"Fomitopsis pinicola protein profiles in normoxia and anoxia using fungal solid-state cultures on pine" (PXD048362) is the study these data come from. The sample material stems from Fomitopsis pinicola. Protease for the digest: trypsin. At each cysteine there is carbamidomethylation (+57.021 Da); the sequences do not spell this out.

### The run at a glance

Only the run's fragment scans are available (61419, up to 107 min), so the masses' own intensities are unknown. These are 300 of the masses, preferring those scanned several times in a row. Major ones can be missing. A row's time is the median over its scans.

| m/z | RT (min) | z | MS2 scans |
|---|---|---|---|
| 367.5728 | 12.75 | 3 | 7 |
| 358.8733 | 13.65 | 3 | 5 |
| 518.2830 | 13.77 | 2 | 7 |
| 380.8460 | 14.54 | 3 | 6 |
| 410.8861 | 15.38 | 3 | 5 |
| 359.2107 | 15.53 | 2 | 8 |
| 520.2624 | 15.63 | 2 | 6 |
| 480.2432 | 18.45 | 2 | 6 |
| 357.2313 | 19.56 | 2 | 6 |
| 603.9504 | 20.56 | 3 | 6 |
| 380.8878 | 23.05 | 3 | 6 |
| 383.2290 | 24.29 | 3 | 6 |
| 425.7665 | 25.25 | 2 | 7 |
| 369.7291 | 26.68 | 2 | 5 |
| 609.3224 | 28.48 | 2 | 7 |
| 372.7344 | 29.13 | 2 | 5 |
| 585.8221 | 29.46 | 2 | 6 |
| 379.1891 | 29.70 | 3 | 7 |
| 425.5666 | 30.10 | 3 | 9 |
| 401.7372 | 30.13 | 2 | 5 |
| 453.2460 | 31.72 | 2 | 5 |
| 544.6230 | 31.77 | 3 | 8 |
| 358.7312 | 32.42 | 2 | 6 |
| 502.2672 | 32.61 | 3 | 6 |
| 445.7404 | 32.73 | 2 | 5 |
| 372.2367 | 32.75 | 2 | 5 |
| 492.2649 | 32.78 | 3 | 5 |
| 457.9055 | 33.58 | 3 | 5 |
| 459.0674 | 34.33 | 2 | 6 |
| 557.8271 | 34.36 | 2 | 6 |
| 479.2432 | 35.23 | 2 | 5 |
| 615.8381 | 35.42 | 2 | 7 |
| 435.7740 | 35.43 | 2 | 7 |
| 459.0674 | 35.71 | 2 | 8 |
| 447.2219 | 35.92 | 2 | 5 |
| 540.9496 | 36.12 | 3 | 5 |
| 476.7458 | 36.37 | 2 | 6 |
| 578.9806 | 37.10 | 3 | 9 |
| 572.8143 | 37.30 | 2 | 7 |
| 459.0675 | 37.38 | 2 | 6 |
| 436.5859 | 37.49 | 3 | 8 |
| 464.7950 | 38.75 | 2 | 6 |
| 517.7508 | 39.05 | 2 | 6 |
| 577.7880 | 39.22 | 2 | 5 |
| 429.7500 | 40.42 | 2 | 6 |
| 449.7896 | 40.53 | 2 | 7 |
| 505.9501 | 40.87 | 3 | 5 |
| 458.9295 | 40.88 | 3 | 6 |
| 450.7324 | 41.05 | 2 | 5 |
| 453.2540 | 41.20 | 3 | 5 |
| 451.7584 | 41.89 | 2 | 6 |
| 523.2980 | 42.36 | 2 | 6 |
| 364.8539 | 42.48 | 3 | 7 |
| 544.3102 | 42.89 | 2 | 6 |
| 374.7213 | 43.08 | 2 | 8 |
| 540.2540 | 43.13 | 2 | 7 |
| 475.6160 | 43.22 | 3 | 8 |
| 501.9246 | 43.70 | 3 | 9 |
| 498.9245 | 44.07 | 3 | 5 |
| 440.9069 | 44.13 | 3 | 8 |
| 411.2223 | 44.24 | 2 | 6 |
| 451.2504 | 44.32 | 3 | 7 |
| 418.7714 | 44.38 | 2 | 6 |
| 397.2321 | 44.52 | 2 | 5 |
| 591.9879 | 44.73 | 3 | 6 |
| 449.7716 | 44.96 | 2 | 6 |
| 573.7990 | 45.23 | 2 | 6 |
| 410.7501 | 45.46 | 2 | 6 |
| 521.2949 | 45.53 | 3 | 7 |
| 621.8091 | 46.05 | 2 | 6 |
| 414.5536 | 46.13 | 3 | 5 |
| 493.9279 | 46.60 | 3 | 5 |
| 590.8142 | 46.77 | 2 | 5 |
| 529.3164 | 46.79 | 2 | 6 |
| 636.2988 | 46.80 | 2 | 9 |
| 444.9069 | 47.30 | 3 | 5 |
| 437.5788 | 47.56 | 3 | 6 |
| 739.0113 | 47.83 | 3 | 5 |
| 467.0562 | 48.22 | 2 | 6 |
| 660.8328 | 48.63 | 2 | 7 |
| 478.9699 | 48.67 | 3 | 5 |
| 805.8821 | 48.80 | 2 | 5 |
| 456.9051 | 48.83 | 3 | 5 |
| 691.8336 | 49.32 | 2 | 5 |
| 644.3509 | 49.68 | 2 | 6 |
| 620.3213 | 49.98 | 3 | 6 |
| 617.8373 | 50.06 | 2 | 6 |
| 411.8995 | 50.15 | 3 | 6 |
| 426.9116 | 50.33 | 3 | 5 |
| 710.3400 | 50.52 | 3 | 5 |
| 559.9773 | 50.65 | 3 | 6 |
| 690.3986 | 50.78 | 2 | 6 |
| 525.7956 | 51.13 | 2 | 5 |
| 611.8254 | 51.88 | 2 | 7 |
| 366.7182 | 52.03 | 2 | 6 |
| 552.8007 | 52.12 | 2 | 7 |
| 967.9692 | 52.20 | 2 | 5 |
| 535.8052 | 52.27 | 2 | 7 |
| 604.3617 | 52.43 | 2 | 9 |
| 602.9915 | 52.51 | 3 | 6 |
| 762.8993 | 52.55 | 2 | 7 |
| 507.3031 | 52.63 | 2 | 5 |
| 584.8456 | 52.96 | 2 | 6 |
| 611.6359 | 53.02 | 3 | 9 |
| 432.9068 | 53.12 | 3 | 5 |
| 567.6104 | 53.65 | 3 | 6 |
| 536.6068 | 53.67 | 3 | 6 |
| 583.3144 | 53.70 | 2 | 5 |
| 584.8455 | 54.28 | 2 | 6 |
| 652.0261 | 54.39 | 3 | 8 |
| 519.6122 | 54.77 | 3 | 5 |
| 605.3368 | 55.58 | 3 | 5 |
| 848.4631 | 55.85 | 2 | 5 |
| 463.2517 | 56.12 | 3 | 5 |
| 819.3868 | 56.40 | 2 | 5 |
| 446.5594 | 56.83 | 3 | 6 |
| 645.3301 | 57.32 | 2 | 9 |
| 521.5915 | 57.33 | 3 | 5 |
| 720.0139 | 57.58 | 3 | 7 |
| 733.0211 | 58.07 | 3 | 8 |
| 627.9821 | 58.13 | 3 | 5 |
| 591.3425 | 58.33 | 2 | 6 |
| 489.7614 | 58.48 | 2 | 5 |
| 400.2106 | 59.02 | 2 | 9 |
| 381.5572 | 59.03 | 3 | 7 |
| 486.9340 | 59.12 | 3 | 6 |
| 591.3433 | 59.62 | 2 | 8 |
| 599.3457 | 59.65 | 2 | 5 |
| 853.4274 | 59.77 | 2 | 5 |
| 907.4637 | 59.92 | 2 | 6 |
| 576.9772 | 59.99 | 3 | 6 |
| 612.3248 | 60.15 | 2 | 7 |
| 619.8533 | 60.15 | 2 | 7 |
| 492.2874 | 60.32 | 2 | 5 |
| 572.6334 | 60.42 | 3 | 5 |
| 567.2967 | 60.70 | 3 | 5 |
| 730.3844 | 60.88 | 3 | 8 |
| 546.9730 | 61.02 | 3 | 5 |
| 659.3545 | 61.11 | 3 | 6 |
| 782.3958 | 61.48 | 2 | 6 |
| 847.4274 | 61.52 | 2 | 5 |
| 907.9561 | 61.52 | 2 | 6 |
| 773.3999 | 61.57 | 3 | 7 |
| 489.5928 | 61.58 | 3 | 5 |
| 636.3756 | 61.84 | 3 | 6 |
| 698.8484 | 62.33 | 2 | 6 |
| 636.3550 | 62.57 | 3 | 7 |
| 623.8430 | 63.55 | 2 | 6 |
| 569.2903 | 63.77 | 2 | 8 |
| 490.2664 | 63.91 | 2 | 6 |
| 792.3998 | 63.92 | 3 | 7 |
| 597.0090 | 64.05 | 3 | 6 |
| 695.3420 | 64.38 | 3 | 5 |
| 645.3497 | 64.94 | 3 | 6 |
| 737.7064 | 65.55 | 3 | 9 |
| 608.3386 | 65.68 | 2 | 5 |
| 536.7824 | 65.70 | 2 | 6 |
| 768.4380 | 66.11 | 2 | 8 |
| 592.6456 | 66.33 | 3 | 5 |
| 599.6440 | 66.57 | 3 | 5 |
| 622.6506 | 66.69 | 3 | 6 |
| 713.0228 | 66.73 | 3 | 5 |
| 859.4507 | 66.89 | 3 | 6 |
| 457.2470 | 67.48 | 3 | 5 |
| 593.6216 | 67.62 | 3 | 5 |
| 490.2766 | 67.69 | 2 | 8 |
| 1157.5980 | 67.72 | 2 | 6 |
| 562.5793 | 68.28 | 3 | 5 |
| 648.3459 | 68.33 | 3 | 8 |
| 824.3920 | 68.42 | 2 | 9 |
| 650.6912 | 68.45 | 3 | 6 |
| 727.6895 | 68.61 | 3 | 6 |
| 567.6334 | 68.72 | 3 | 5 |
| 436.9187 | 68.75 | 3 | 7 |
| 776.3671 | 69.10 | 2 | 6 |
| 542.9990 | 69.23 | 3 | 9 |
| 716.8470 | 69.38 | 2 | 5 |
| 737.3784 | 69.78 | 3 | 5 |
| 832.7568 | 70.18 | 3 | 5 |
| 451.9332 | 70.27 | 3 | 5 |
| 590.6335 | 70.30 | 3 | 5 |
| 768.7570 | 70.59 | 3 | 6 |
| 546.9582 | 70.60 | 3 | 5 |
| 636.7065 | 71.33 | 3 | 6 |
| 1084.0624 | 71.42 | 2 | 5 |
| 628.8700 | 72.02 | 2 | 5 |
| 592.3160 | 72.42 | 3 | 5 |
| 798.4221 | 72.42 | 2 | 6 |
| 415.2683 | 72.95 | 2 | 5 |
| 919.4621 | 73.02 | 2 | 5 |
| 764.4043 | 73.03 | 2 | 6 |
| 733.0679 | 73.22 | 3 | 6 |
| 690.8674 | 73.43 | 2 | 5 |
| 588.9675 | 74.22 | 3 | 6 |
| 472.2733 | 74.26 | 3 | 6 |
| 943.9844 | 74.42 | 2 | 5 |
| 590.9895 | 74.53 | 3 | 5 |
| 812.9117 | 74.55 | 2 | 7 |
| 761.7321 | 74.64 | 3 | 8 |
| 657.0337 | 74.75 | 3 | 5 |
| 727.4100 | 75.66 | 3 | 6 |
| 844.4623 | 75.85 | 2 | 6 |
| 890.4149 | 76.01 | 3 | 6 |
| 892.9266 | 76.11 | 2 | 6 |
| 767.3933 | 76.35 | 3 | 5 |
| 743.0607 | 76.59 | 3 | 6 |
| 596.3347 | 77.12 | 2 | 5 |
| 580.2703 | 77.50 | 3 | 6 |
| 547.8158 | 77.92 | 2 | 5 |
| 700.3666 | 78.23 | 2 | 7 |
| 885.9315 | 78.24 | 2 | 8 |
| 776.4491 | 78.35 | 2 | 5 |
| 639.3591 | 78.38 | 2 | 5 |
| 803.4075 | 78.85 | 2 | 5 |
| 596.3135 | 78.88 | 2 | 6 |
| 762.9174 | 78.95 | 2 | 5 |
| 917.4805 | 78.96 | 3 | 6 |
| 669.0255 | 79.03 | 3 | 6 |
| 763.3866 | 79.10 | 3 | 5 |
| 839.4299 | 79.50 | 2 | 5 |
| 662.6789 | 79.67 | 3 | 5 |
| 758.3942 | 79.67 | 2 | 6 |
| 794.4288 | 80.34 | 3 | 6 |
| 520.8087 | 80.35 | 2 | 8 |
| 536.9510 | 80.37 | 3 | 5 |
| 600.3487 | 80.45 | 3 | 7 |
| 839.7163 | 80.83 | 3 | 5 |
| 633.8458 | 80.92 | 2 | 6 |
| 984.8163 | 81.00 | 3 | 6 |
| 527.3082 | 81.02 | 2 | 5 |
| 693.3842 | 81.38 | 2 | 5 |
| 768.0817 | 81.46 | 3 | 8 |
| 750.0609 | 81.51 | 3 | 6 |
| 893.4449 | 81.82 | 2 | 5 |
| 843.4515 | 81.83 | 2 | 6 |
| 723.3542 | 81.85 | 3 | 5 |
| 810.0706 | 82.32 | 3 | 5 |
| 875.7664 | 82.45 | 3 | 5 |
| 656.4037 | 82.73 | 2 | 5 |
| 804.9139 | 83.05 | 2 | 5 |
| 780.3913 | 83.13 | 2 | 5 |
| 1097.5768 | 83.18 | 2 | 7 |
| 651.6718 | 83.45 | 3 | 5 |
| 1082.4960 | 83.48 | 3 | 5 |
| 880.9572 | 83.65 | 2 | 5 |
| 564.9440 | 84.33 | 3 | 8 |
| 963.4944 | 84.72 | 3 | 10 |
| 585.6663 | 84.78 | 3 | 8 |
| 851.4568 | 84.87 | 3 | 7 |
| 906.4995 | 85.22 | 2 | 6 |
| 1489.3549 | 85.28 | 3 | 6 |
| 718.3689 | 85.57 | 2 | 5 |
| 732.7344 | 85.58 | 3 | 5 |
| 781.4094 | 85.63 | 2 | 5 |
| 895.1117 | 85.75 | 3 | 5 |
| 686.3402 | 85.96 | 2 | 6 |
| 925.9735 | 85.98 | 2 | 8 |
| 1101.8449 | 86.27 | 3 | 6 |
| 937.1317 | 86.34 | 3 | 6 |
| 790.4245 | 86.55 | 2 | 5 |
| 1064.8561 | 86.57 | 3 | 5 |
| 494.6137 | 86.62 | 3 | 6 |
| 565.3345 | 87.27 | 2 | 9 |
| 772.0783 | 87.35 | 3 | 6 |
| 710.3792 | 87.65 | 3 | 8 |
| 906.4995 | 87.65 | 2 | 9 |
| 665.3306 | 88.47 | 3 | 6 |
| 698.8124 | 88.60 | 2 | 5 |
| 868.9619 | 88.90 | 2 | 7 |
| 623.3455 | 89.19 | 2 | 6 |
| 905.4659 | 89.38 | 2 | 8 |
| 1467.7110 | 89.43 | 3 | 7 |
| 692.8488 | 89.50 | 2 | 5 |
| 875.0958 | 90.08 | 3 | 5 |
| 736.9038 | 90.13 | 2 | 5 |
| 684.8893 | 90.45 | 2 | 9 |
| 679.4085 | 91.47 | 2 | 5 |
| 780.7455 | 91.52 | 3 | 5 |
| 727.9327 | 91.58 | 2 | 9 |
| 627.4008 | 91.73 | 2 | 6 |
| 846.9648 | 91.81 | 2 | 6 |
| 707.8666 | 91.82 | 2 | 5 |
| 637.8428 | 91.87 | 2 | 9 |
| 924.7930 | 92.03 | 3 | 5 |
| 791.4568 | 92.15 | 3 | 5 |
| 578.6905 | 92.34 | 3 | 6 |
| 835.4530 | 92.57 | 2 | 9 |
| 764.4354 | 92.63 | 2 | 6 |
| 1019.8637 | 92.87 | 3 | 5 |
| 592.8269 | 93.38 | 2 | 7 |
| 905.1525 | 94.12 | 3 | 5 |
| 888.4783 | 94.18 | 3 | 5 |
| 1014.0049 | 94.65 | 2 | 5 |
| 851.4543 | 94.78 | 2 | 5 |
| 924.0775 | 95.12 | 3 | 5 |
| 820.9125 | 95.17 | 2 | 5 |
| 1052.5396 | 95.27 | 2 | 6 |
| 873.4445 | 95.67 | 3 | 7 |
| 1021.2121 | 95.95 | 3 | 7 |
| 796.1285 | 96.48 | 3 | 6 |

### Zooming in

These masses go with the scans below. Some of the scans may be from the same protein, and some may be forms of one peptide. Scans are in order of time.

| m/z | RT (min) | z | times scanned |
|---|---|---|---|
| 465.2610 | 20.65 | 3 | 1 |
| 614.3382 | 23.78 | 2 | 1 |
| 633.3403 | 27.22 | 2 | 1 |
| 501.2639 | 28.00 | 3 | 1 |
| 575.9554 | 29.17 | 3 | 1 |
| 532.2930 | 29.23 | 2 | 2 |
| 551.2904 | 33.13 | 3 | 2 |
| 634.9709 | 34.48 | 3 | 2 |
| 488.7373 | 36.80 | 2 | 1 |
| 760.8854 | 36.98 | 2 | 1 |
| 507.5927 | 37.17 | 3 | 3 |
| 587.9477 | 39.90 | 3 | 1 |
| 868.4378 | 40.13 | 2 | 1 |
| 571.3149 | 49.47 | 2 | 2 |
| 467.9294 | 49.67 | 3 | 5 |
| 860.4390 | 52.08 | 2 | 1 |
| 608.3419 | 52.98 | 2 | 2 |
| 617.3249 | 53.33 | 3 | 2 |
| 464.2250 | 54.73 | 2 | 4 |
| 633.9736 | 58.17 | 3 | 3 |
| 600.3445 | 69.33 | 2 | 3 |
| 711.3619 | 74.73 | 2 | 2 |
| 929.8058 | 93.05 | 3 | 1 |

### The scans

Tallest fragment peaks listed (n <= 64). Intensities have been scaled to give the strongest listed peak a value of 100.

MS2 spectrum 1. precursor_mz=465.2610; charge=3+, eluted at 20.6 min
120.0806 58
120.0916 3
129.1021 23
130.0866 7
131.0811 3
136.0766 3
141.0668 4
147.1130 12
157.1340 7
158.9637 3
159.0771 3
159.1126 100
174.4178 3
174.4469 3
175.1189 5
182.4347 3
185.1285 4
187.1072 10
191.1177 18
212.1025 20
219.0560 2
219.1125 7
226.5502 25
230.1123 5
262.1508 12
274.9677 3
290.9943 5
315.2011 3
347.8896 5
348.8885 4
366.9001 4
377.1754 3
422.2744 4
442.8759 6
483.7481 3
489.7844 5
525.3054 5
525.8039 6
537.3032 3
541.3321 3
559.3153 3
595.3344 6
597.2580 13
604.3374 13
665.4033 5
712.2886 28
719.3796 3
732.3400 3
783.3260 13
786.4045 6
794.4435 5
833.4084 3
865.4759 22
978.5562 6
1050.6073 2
Labelled peaks:
147.1130	y1 +K
422.2744	y3 +FK
537.3032	y4 +D
665.4033	y5 +K
794.4435	y6 +E
865.4759	y7 +A
978.5562	y8 +I
489.7844	y8++
525.3054	y9++ +A
604.3374	y11++ +GT
187.1072	b2 +SV
129.1021	y1-H2O
130.0866	y1-NH3
595.3344	y11-H2O++
159.1126	a2
131.0811	internal-GT-CO
141.0668	internal-GT-H2O
157.1340	internal-AI-CO
159.0771	internal-GT
185.1285	internal-AI
212.1025	internal-GTA-H2O
230.1123	internal-GTA
120.0806	immonium F
525.8039	y9++ iso1
Rank 1: SVGTAIAEKDFKK
Posterior probability: 0.99

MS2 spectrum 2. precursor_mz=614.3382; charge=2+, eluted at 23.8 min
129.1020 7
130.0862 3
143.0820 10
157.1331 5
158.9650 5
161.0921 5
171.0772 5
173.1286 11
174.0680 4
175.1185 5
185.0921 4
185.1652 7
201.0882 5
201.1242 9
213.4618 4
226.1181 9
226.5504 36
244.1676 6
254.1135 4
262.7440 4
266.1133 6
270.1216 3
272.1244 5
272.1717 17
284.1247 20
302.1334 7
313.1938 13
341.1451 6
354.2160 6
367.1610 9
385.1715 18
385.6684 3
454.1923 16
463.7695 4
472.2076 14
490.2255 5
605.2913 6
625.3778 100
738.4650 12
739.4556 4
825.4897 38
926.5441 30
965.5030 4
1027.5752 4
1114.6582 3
Labelled peaks:
175.1185	y1 +R
272.1717	y2 +P
625.3778	y5 +PQK
313.1938	y5++
738.4650	y6 +L
825.4897	y7 +S
926.5441	y8 +T
463.7695	y8++
1027.5752	y9 +T
201.0882	b2 +(ac)-AS
302.1334	b3 +T
284.1247	b3-H2O
385.1715	b4-H2O
472.2076	b5-H2O
173.1286	internal-SL-CO
201.1242	internal-SL
226.1181	internal-PQ
354.2160	internal-PQK
Rank 1: (ac)-ASTTSLPQKPR
Posterior probability: 0.99

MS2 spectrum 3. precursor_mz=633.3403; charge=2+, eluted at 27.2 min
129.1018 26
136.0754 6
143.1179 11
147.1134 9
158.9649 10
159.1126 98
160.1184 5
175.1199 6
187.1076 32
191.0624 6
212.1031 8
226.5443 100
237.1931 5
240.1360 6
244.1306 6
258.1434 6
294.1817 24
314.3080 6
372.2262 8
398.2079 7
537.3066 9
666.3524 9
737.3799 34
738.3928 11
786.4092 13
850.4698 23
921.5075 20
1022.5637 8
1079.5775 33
Relative to scan 1, the neutral mass is about 128.10 Da lighter. The peaks in common include scan 1's b2 and y1. Shifted by that mass: scan 1's y3 to 294.1817 (y2 here), y5 to 537.3066 (y4 here), y6 to 666.3524 (y5 here), y7 to 737.3799 (y6 here), y8 to 850.4698 (y7 here).
Labelled peaks:
147.1134	y1 +K
294.1817	y2 +F
537.3066	y4 +KD
666.3524	y5 +E
737.3799	y6 +A
850.4698	y7 +I
921.5075	y8 +A
1022.5637	y9 +T
1079.5775	y10 +G
187.1076	b2 +SV
244.1306	b3 +G
129.1018	y1-H2O
398.2079	b5-H2O
159.1126	a2
240.1360	internal-EK-H2O
258.1434	internal-EK
Rank 1: SVGTAIAEKDFK
Posterior probability: 0.99

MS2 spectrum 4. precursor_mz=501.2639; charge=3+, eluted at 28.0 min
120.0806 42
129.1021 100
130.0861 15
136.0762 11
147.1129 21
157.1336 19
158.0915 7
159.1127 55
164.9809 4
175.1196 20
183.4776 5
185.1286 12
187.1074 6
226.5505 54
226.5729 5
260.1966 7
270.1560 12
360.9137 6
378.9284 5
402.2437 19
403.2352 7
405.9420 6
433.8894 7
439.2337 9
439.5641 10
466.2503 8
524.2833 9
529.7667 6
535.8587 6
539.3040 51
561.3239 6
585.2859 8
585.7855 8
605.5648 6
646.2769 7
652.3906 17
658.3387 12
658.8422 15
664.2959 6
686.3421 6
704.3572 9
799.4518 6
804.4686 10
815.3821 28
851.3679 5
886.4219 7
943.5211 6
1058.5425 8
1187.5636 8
Labelled peaks:
175.1196	y1 +R
402.2437	y3 +NL
539.3040	y4 +H
270.1560	y4++
652.3906	y5 +I
799.4518	y6 +F
943.5211	y8 +GS
1058.5425	y9 +D
529.7667	y9++
1187.5636	y10 +E
658.3387	y11++ +K
187.1074	b2 +SV
158.0915	y1-NH3
585.2859	y10-H2O++
585.7855	y10-NH3++
159.1127	a2
120.0806	immonium F
658.8422	y11++ iso1
Rank 1: SVKEDGSFIHNLR
Posterior probability: 0.99

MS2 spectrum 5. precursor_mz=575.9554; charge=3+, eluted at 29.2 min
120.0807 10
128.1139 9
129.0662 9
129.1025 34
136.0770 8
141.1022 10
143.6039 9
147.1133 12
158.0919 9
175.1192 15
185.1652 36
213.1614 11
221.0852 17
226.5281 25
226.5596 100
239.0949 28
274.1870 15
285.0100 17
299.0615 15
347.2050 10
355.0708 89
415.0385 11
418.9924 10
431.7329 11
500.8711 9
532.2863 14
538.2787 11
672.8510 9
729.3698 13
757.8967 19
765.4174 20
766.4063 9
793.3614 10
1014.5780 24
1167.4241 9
Labelled peaks:
175.1192	y1 +R
347.2050	y3 +AT
532.2863	y5 +NA
793.3614	y8 +GGM(ox)
538.2787	b5
765.4174	b8 +VGA
431.7329	b9++ +P
158.0919	y1-NH3
729.3698	y8-CH4SO
129.1025	a2
Rank 1: VGIMHVGAPAGGM(ox)NAATR
Posterior probability: 0.90

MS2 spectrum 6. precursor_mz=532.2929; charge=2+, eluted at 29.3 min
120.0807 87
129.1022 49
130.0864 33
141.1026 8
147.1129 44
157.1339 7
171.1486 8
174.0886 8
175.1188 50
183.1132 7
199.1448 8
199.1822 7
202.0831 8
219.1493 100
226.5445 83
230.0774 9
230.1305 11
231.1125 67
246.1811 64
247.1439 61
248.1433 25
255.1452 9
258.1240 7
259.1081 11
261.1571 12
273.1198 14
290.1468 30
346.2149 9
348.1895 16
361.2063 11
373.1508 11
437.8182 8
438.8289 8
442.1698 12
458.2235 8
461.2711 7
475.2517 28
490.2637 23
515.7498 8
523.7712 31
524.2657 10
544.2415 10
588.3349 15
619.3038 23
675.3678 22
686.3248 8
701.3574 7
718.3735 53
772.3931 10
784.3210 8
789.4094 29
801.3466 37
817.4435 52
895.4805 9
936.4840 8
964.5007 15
Labelled peaks:
147.1129	y1 +K
261.1571	y3 +GG
490.2637	y5 +TQ
619.3038	y6 +E
718.3735	y7 +V
817.4435	y8 +V
964.5007	y9 +F
247.1439	b2 +VF
346.2149	b3 +V
675.3678	b6 +VET
129.1022	y1-H2O
130.0864	y1-NH3
701.3574	y7-NH3
219.1493	a2
523.7712	precursor-NH3++
171.1486	internal-VV-CO
199.1448	internal-VV
458.2235	internal-VETQ
120.0807	immonium F
Rank 1: VFVVETQGGK
Posterior probability: 0.99
Likely co-fragmented peptide: QFNSLNDVK, charge 2, m/z 532.77; its peaks: y2 246.1811, y3 361.2063, y4 475.2517, y5 588.3349, y7 789.4094, y8 936.4840

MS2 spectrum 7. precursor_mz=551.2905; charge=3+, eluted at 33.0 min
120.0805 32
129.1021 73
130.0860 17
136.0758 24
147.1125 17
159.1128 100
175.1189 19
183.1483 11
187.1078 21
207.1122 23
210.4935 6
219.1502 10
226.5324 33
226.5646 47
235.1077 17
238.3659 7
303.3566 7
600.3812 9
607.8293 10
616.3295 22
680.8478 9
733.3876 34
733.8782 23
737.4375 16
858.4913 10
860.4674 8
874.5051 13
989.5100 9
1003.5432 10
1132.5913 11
Labelled peaks:
175.1189	y1 +R
600.3812	y5
737.4375	y6 +H
874.5051	y7 +H
1003.5432	y8 +E
1132.5913	y9 +E
616.3295	y10++ +V
733.3876	y12++ +SF
187.1078	b2 +SV
680.8478	y11-H2O++
159.1128	a2
207.1122	internal-SF-CO
235.1077	internal-SF
120.0805	immonium F
Rank 1: SVSFVEEHHQALLR
Posterior probability: 0.99

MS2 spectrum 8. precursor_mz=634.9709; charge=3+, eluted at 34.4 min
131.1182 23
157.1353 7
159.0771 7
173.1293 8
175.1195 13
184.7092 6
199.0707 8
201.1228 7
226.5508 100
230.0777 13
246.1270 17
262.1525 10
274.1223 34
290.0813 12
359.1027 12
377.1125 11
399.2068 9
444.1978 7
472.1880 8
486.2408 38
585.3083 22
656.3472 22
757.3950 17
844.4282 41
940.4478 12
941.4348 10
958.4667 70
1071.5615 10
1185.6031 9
Labelled peaks:
175.1195	y1 +R
262.1525	y2 +S
399.2068	y3 +H
486.2408	y4 +S
585.3083	y5 +V
656.3472	y6 +A
757.3950	y7 +T
844.4282	y8 +S
958.4667	y9 +N
1071.5615	y10 +I
1185.6031	y11 +N
274.1223	b2 +IC
940.4478	y9-H2O
941.4348	y9-NH3
472.1880	b4-H2O
246.1270	a2
173.1293	internal-SI-CO
201.1228	internal-SI
230.0777	internal-DN
290.0813	internal-CE
359.1027	internal-CES-H2O
377.1125	internal-CES
Rank 1: ICESIDNINSTAVSHSR
Posterior probability: 0.99

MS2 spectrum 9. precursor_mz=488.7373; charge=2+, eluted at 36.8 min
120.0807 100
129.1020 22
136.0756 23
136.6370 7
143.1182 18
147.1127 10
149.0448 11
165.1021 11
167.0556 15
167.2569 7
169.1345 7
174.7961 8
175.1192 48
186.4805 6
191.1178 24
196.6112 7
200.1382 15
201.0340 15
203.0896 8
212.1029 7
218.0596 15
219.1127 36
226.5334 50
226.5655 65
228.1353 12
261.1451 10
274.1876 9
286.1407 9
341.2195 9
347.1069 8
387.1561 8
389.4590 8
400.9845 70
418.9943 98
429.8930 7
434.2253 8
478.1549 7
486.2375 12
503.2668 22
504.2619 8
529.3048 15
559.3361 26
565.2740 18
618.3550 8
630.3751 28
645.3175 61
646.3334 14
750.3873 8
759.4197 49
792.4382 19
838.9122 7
Labelled peaks:
175.1192	y1 +R
274.1876	y2 +V
559.3361	y4 +WV
630.3751	y5 +A
759.4197	y6 +E
218.0596	b2 +GC
Rank 1: GCEAWVVR
Posterior probability: 0.99

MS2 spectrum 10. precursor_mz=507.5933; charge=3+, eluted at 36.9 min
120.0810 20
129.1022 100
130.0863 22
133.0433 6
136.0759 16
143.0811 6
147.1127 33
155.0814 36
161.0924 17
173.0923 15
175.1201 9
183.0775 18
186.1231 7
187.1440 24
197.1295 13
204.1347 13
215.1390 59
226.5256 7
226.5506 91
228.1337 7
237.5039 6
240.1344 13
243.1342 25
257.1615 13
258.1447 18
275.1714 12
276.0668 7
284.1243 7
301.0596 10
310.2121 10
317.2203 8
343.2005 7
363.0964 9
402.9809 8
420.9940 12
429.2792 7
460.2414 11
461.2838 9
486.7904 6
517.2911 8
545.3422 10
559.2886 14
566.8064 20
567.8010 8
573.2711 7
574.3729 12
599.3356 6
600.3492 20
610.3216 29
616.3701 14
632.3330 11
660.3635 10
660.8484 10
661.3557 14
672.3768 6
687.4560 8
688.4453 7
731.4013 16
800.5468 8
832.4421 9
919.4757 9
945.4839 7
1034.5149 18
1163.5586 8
Labelled peaks:
147.1127	y1 +K
275.1714	y2 +Q
616.3701	y5 +ELV
429.2792	y7++ +LK
486.7904	y8++ +D
566.8064	y9++ +C
610.3216	y10++ +S
660.8484	y11++ +T
129.1022	y1-H2O
130.0863	y1-NH3
257.1615	y2-H2O
258.1447	y2-NH3
599.3356	y5-NH3
183.0775	b2-H2O
284.1243	b3-H2O
173.0923	a2
363.0964	internal-SCD
133.0433	immonium C(cam)
661.3557	y11++ iso1
Rank 1: EATSCDLKELVQK
Posterior probability: 0.99

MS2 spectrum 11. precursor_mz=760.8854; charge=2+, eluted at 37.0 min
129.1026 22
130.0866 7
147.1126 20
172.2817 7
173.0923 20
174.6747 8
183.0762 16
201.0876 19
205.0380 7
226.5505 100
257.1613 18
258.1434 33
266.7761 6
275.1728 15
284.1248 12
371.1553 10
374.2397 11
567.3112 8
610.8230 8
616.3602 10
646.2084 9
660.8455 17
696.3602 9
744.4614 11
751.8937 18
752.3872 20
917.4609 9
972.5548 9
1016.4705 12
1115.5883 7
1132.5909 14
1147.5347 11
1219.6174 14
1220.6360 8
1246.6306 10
Same neutral mass as scan 10, in a different charge state and at about the same time. Recurring here: that scan's y1, y2, y5 and y11++.
Labelled peaks:
147.1126	y1 +K
275.1728	y2 +Q
374.2397	y3 +V
616.3602	y5 +EL
744.4614	y6 +K
972.5548	y8 +DL
1132.5909	y9 +C
1219.6174	y10 +S
660.8455	y11++ +T
696.3602	y12++ +A
201.0876	b2 +EA
1147.5347	b10
129.1026	y1-H2O
130.0866	y1-NH3
257.1613	y2-H2O
258.1434	y2-NH3
1115.5883	y9-NH3
183.0762	b2-H2O
284.1248	b3-H2O
371.1553	b4-H2O
646.2084	b6-H2O
173.0923	a2
751.8937	precursor-H2O++
Rank 1: EATSCDLKELVQK
Posterior probability: 0.99

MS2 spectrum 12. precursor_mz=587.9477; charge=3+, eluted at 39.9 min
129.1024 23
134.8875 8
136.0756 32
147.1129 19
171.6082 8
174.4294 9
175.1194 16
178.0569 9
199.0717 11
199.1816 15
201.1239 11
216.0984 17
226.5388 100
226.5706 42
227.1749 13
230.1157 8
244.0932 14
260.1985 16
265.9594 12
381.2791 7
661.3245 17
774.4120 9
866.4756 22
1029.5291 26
Labelled peaks:
147.1129	y1 +K
866.4756	y7
1029.5291	y8 +Y
244.0932	b2 +NE
129.1024	y1-H2O
216.0984	a2
136.0756	immonium Y
Rank 1: NESSSEVYSTDFIRK
Posterior probability: 0.90

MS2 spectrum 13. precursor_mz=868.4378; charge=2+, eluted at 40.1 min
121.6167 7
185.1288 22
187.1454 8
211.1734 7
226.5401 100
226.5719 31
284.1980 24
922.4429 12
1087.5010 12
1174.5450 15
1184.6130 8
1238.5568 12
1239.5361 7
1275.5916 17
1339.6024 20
Labelled peaks:
922.4429	y9
1238.5568	y13
1339.6024	y14 +T
185.1288	b2 +IA
284.1980	b3 +V
1174.5450	y13-CH4SO
1275.5916	y14-CH4SO
Rank 1: IAVLTSGGDSAGM(ox)NAVTR
Posterior probability: 0.90

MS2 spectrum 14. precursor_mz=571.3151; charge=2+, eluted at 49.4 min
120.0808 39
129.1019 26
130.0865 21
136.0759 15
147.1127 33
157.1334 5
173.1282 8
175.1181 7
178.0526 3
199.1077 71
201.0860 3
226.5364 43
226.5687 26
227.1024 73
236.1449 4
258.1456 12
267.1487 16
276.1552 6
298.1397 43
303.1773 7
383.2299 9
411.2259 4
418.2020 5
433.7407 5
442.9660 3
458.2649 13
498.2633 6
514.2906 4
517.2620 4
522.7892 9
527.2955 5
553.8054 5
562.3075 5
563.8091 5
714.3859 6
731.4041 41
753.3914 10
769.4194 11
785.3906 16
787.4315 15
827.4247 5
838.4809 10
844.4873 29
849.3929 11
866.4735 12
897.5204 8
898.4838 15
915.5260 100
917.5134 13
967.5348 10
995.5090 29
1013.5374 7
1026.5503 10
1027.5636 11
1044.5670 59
Labelled peaks:
147.1127	y1 +K
276.1552	y2 +E
731.4041	y6
844.4873	y7 +I
915.5260	y8 +A
458.2649	y8++
1044.5670	y9 +E
522.7892	y9++
227.1024	b2 +PE
298.1397	b3 +A
411.2259	b4 +I
753.3914	b7 +GRE
866.4735	b8 +I
433.7407	b8++
995.5090	b9 +E
498.2633	b9++
129.1019	y1-H2O
130.0865	y1-NH3
258.1456	y2-H2O
897.5204	y8-H2O
1026.5503	y9-H2O
199.1077	a2
383.2299	a4
838.4809	a8
562.3075	precursor-H2O++
201.0860	internal-EA
Rank 1: PEAIGREIEK
Posterior probability: 0.99

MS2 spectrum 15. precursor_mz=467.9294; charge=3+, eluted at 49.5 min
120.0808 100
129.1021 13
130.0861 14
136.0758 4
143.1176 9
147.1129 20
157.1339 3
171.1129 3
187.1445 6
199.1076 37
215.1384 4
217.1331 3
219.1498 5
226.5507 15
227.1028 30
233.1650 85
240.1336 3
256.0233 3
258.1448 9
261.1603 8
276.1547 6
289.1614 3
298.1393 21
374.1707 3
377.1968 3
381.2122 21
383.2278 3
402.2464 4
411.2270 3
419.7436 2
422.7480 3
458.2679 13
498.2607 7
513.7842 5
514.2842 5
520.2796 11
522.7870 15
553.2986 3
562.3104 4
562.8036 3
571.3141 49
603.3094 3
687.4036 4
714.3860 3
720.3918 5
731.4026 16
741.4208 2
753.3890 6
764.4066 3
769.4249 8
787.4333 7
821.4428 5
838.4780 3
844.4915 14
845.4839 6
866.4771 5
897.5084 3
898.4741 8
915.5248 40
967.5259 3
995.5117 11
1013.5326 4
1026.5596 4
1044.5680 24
Labelled peaks:
147.1129	y1 +K
276.1547	y2 +E
731.4026	y6
844.4915	y7 +I
422.7480	y7++
915.5248	y8 +A
458.2679	y8++
1044.5680	y9 +E
522.7870	y9++
571.3141	y10++ +P
381.2122	y10+++
261.1603	b2 +FL
1013.5326	b9
129.1021	y1-H2O
130.0861	y1-NH3
258.1448	y2-H2O
714.3860	y6-NH3
897.5084	y8-H2O
1026.5596	y9-H2O
513.7842	y9-H2O++
562.3104	y10-H2O++
562.8036	y10-NH3++
233.1650	a2
143.1176	internal-IG-CO
171.1129	internal-IG
199.1076	internal-PE-CO
227.1028	internal-PE
298.1393	internal-PEA
411.2270	internal-LPEA
120.0808	immonium F
514.2842	y9-H2O++ iso1
Rank 1: FLPEAIGREIEK
Posterior probability: 0.50
Other contenders: FIPEAIGREIEK - 0.50

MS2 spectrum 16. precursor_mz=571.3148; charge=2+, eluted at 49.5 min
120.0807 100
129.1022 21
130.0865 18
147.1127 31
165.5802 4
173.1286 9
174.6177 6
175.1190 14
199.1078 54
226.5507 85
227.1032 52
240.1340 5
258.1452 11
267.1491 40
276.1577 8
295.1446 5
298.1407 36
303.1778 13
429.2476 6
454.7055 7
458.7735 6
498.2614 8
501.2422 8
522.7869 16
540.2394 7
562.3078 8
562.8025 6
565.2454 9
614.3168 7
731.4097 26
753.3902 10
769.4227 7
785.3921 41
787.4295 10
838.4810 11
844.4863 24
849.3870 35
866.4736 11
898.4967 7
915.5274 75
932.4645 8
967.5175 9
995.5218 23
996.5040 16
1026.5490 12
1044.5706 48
Same precursor as scan 14 and at about the same time. Shared peaks include scan 14's b9++, y1, y2, y6, y7, y8, y9 and y9++.
Labelled peaks:
147.1127	y1 +K
276.1577	y2 +E
731.4097	y6
844.4863	y7 +I
915.5274	y8 +A
1044.5706	y9 +E
522.7869	y9++
227.1032	b2 +PE
298.1407	b3 +A
753.3902	b7
866.4736	b8 +I
995.5218	b9 +E
498.2614	b9++
129.1022	y1-H2O
130.0865	y1-NH3
258.1452	y2-H2O
898.4967	y8-NH3
1026.5490	y9-H2O
199.1078	a2
838.4810	a8
967.5175	a9
562.3078	precursor-H2O++
562.8025	precursor-NH3++
Rank 1: PEAIGREIEK
Posterior probability: 0.99

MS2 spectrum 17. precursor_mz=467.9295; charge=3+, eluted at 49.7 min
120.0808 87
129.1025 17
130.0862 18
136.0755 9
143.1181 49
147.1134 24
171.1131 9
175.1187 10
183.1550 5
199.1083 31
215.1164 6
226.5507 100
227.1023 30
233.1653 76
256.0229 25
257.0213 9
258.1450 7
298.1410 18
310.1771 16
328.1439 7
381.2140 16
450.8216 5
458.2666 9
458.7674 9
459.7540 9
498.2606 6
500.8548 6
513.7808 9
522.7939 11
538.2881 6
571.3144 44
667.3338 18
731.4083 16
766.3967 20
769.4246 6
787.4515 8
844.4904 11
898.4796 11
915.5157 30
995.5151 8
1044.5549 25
Labelled peaks:
147.1134	y1 +K
731.4083	y6
844.4904	y7 +I
915.5157	y8 +A
458.2666	y8++
1044.5549	y9 +E
522.7939	y9++
571.3144	y10++ +P
381.2140	y10+++
129.1025	y1-H2O
130.0862	y1-NH3
258.1450	y2-H2O
513.7808	y9-H2O++
995.5151	b9-H2O
498.2606	b9-H2O++
233.1653	a2
143.1181	internal-IG-CO
171.1131	internal-IG
199.1083	internal-PE-CO
227.1023	internal-PE
298.1410	internal-PEA
120.0808	immonium F
458.7674	y8++ iso1
Rank 1: FLPEAIGREIEK
Posterior probability: 0.50
Other contenders: FIPEAIGREIEK - 0.50

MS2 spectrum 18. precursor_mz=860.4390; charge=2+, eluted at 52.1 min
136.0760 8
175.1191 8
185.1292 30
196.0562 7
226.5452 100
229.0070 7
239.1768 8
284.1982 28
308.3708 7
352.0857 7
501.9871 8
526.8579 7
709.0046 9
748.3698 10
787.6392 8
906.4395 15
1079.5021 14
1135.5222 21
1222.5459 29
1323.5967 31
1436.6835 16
Relative to scan 13, this peptide measures about 16.00 Da lighter. Shared peaks include that scan's b2 and b3. Moved by the same mass: that scan's y9 to 906.4395, y13 to 1222.5459, y14 to 1323.5967.
Labelled peaks:
175.1191	y1 +R
748.3698	y7
906.4395	y9 +SA
1135.5222	y12 +GGD
1222.5459	y13 +S
1323.5967	y14 +T
1436.6835	y15 +L
185.1292	b2 +IA
284.1982	b3 +V
Rank 1: IAVLTSGGDSAGMNAVTR
Posterior probability: 0.90

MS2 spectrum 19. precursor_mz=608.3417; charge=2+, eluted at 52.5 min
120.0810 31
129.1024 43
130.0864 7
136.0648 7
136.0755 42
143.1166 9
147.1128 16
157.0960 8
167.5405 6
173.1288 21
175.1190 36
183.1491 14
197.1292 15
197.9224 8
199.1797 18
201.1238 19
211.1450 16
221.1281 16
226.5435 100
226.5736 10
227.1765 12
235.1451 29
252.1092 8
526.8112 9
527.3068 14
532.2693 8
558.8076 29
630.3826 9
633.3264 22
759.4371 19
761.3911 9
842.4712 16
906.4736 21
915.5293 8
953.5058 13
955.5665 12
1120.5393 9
Labelled peaks:
175.1190	y1 +R
759.4371	y7
906.4736	y8 +M(ox)
558.8076	y10++ +PL
197.1292	b2 +VP
842.4712	y8-CH4SO
526.8112	y10-CH4SO++
Rank 1: VPLM(ox)EAVALTR
Posterior probability: 0.99

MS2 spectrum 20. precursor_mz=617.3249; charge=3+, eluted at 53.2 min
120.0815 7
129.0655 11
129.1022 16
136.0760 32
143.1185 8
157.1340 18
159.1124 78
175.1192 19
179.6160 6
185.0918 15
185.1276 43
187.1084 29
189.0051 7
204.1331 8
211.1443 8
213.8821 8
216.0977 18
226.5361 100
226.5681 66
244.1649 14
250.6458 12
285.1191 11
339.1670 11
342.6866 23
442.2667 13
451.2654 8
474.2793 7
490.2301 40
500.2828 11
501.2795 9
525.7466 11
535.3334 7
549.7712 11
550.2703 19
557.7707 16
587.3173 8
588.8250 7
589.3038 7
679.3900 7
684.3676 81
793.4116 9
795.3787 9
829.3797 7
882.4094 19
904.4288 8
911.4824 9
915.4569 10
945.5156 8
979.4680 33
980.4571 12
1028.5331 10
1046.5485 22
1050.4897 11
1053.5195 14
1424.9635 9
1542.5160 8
Labelled peaks:
175.1192	y1 +R
500.2828	y4 +PLD
250.6458	y4++
587.3173	y5 +S
684.3676	y6 +P
342.6866	y6++
911.4824	y9 +GGI
1053.5195	b11
793.4116	b8-H2O
979.4680	b10-NH3
490.2301	b10-NH3++
Rank 1: AAM(ox)LGHTLQGGIPSPLDR
Posterior probability: 0.90

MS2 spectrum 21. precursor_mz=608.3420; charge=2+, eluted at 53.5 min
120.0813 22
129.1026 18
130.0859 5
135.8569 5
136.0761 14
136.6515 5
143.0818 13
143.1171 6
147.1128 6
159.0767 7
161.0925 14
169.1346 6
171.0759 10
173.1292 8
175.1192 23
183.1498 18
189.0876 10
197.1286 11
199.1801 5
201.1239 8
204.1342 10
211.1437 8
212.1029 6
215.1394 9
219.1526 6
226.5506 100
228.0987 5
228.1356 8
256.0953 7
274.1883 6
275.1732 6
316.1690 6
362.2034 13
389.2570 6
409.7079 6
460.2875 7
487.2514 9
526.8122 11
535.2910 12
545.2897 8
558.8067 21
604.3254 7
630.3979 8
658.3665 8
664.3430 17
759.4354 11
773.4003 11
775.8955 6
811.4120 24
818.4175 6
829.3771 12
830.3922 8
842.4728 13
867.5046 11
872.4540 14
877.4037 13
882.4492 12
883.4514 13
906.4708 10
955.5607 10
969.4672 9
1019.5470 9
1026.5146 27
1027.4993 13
The same precursor as scan 19. Recurring here: that scan's b2, y1, y7, y8 and y10++.
Labelled peaks:
175.1192	y1 +R
460.2875	y4 +ALT
630.3979	y6 +AV
759.4354	y7 +E
906.4708	y8 +M(ox)
1019.5470	y9 +L
558.8067	y10++ +P
197.1286	b2 +VP
842.4728	y8-CH4SO
955.5607	y9-CH4SO
526.8122	y10-CH4SO++
169.1346	a2
Rank 1: VPLM(ox)EAVALTR
Posterior probability: 0.90

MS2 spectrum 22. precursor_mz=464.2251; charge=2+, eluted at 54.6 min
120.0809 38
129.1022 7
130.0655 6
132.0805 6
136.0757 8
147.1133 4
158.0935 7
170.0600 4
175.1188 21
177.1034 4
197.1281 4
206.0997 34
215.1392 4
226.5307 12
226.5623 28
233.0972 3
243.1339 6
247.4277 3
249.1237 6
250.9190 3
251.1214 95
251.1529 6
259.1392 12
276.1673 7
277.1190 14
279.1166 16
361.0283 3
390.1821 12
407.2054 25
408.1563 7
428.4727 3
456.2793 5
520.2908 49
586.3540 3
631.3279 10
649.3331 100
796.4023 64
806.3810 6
Labelled peaks:
175.1188	y1 +R
276.1673	y2 +T
407.2054	y3 +M
520.2908	y4 +I
649.3331	y5 +E
796.4023	y6 +F
279.1166	b2 +MF
408.1563	b3 +E
158.0935	y1-NH3
259.1392	y2-NH3
390.1821	y3-NH3
631.3279	y5-H2O
251.1214	a2
215.1392	internal-EI-CO
233.0972	internal-MT
243.1339	internal-EI
249.1237	internal-FE-CO
277.1190	internal-FE
120.0809	immonium F
Rank 1: MFEIMTR
Posterior probability: 0.99

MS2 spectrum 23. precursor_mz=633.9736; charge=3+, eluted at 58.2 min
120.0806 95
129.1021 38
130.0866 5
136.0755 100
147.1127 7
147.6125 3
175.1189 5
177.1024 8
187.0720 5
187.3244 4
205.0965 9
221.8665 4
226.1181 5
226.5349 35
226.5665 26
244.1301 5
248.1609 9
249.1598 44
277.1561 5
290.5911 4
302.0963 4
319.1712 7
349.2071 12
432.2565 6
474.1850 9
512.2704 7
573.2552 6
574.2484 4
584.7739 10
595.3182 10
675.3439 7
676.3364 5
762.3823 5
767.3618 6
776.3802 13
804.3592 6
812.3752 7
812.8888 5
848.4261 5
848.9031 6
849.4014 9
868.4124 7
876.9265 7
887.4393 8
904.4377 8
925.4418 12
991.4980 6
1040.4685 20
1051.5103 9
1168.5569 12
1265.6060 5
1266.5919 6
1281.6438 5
Labelled peaks:
175.1189	y1 +R
319.1712	y3 +SG
432.2565	y4 +I
595.3182	y5 +Y
767.3618	y7 +GD
868.4124	y8 +T
925.4418	y9 +G
1040.4685	y10 +D
1168.5569	y11 +K
584.7739	y11++
1281.6438	y12 +L
762.3823	y14++ +EL
876.9265	y17++ +GDG
205.0965	b2 +FG
177.1024	a2
187.0720	internal-GE
244.1301	internal-KD
302.0963	internal-DGE
120.0806	immonium F
136.0755	immonium Y
Rank 1: FGDGELLKDGTGDYISGR
Posterior probability: 0.99
Likely co-fragmented peptide: YIDDKDVFQTYYTTK, charge 3, m/z 633.97; its peaks: y1 147.1127, y2 248.1609, b2 277.1561, y3 349.2071, y4 512.2704, y6 776.3802, b7 849.4014, y7 904.4377, y8 1051.5103, y10 1265.6060

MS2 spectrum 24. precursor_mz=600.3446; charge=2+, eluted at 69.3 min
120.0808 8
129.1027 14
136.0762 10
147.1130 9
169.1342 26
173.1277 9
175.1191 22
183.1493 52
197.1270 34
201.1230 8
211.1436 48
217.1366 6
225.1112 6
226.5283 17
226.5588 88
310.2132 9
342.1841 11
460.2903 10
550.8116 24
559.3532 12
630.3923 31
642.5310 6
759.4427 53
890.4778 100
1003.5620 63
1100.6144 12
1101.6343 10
Relative to scan 19, the neutral mass is about 15.99 Da lighter. Shared peaks include scan 19's b2, y1 and y7. Moved by the same mass, divided by the ion's charge: that scan's y8 to 890.4778, y10++ to 550.8116.
Labelled peaks:
175.1191	y1 +R
460.2903	y4 +ALT
559.3532	y5 +V
630.3923	y6 +A
759.4427	y7 +E
890.4778	y8 +M
1003.5620	y9 +L
1100.6144	y10 +P
550.8116	y10++
197.1270	b2 +VP
310.2132	b3 +L
169.1342	a2
183.1493	internal-PL-CO
211.1436	internal-PL
342.1841	internal-PLM
Rank 1: VPLMEAVALTR
Posterior probability: 0.99

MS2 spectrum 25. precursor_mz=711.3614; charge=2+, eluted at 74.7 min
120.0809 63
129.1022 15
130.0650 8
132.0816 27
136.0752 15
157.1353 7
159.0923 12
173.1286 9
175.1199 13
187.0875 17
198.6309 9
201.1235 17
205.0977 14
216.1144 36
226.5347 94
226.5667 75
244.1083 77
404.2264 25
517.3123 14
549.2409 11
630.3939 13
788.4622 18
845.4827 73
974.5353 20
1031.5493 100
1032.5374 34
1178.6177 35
Labelled peaks:
175.1199	y1 +R
404.2264	y4 +GTA
517.3123	y5 +I
630.3939	y6 +L
788.4622	y8 +GT
845.4827	y9 +G
974.5353	y10 +E
1031.5493	y11 +G
1178.6177	y12 +F
244.1083	b2 +GW
216.1144	a2
205.0977	internal-FG
120.0809	immonium F
159.0923	immonium W
Rank 1: GWFGEGGTLIGTAR
Posterior probability: 0.99

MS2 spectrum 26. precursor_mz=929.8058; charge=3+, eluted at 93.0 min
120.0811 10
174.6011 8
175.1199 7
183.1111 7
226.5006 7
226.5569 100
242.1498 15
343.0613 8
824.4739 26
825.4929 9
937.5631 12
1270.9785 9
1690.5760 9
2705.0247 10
Labelled peaks:
175.1199	y1 +R
824.4739	y8
937.5631	y9 +I
242.1498	b3 +IAG
Rank 1: IAGLVGSIDNDMSM(ox)TDLTIGAVTALHR
Posterior probability: 0.30
Other contenders: IAGLVGSIDNDM(ox)SMTDLTIGAVTALHR - 0.30

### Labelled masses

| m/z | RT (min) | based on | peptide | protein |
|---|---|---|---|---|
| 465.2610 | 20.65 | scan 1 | SVGTAIAEKDFKK | ATP-dependent 6-phosphofructokinase (S8DTB5) |
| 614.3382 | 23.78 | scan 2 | (ac)-ASTTSLPQKPR | ATP-dependent 6-phosphofructokinase (S8DTB5) |
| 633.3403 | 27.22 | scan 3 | SVGTAIAEKDFK | ATP-dependent 6-phosphofructokinase (S8DTB5) |
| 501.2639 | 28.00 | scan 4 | SVKEDGSFIHNLR | ATP-dependent 6-phosphofructokinase (S8DTB5) |
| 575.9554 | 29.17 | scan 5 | VGIMHVGAPAGGM(ox)NAATR | ATP-dependent 6-phosphofructokinase (S8DTB5) |
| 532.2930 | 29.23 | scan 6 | VFVVETQGGK | ATP-dependent 6-phosphofructokinase (S8DTB5) |
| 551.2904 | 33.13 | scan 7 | SVSFVEEHHQALLR | ATP-dependent 6-phosphofructokinase (S8DTB5) |
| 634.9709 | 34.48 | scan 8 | ICESIDNINSTAVSHSR | ATP-dependent 6-phosphofructokinase (S8DTB5) |
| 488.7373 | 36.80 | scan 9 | GCEAWVVR | ATP-dependent 6-phosphofructokinase (S8DTB5) |
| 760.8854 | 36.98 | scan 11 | EATSCDLKELVQK | RPS1 |
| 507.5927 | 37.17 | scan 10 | EATSCDLKELVQK | RPS1 |
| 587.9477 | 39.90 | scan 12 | NESSSEVYSTDFIRK | ATP-dependent 6-phosphofructokinase (S8DTB5) |
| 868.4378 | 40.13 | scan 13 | IAVLTSGGDSAGM(ox)NAVTR | ATP-dependent 6-phosphofructokinase (S8DTB5) |
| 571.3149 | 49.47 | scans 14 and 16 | PEAIGREIEK | RPS1 |
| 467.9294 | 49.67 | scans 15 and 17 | FLPEAIGREIEK (I or L uncertain) | RPS1 |
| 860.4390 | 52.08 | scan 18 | IAVLTSGGDSAGMNAVTR | ATP-dependent 6-phosphofructokinase (S8DTB5) |
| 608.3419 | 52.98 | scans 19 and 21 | VPLM(ox)EAVALTR | ATP-dependent 6-phosphofructokinase (S8DTB5) |
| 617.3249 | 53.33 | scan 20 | AAM(ox)LGHTLQGGIPSPLDR | ATP-dependent 6-phosphofructokinase (S8DTB5) |
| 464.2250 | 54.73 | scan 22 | MFEIMTR | RPS1 |
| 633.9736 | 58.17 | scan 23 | FGDGELLKDGTGDYISGR | ATP-dependent 6-phosphofructokinase (S8DTB5) |
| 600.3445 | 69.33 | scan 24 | VPLMEAVALTR | ATP-dependent 6-phosphofructokinase (S8DTB5) |
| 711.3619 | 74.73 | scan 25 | GWFGEGGTLIGTAR | ATP-dependent 6-phosphofructokinase (S8DTB5) |
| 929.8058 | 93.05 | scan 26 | IAGLVGSIDNDMSM(ox)TDLTIGAVTALHR (only a guess) | ATP-dependent 6-phosphofructokinase (S8DTB5), if the peptide is right |

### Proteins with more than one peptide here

- Scans 1, 2, 3, 4, 5, 6, 7, 8, 9, 12, 13, 18, 19, 20, 21, 23, 24 and 25: 15 peptides of ATP-dependent 6-phosphofructokinase (FOMPIDRAFT_1026181, S8DTB5, Fomitopsis schrenkii). These scans cover residues 2-12, 15-32, 42-49, 68-98, 115-128, 225-241, 387-410, 446-463, 610-619, 675-689, 703-720 and 730-743 of its 814 residues. Scan 26 may belong here too.
- Scans 10, 11, 14, 15, 16, 17 and 22: 4 peptides of Small ribosomal subunit protein eS1 (RPS1, S8DW07, Fomitopsis schrenkii). These scans cover residues 178-209 of its 266 residues.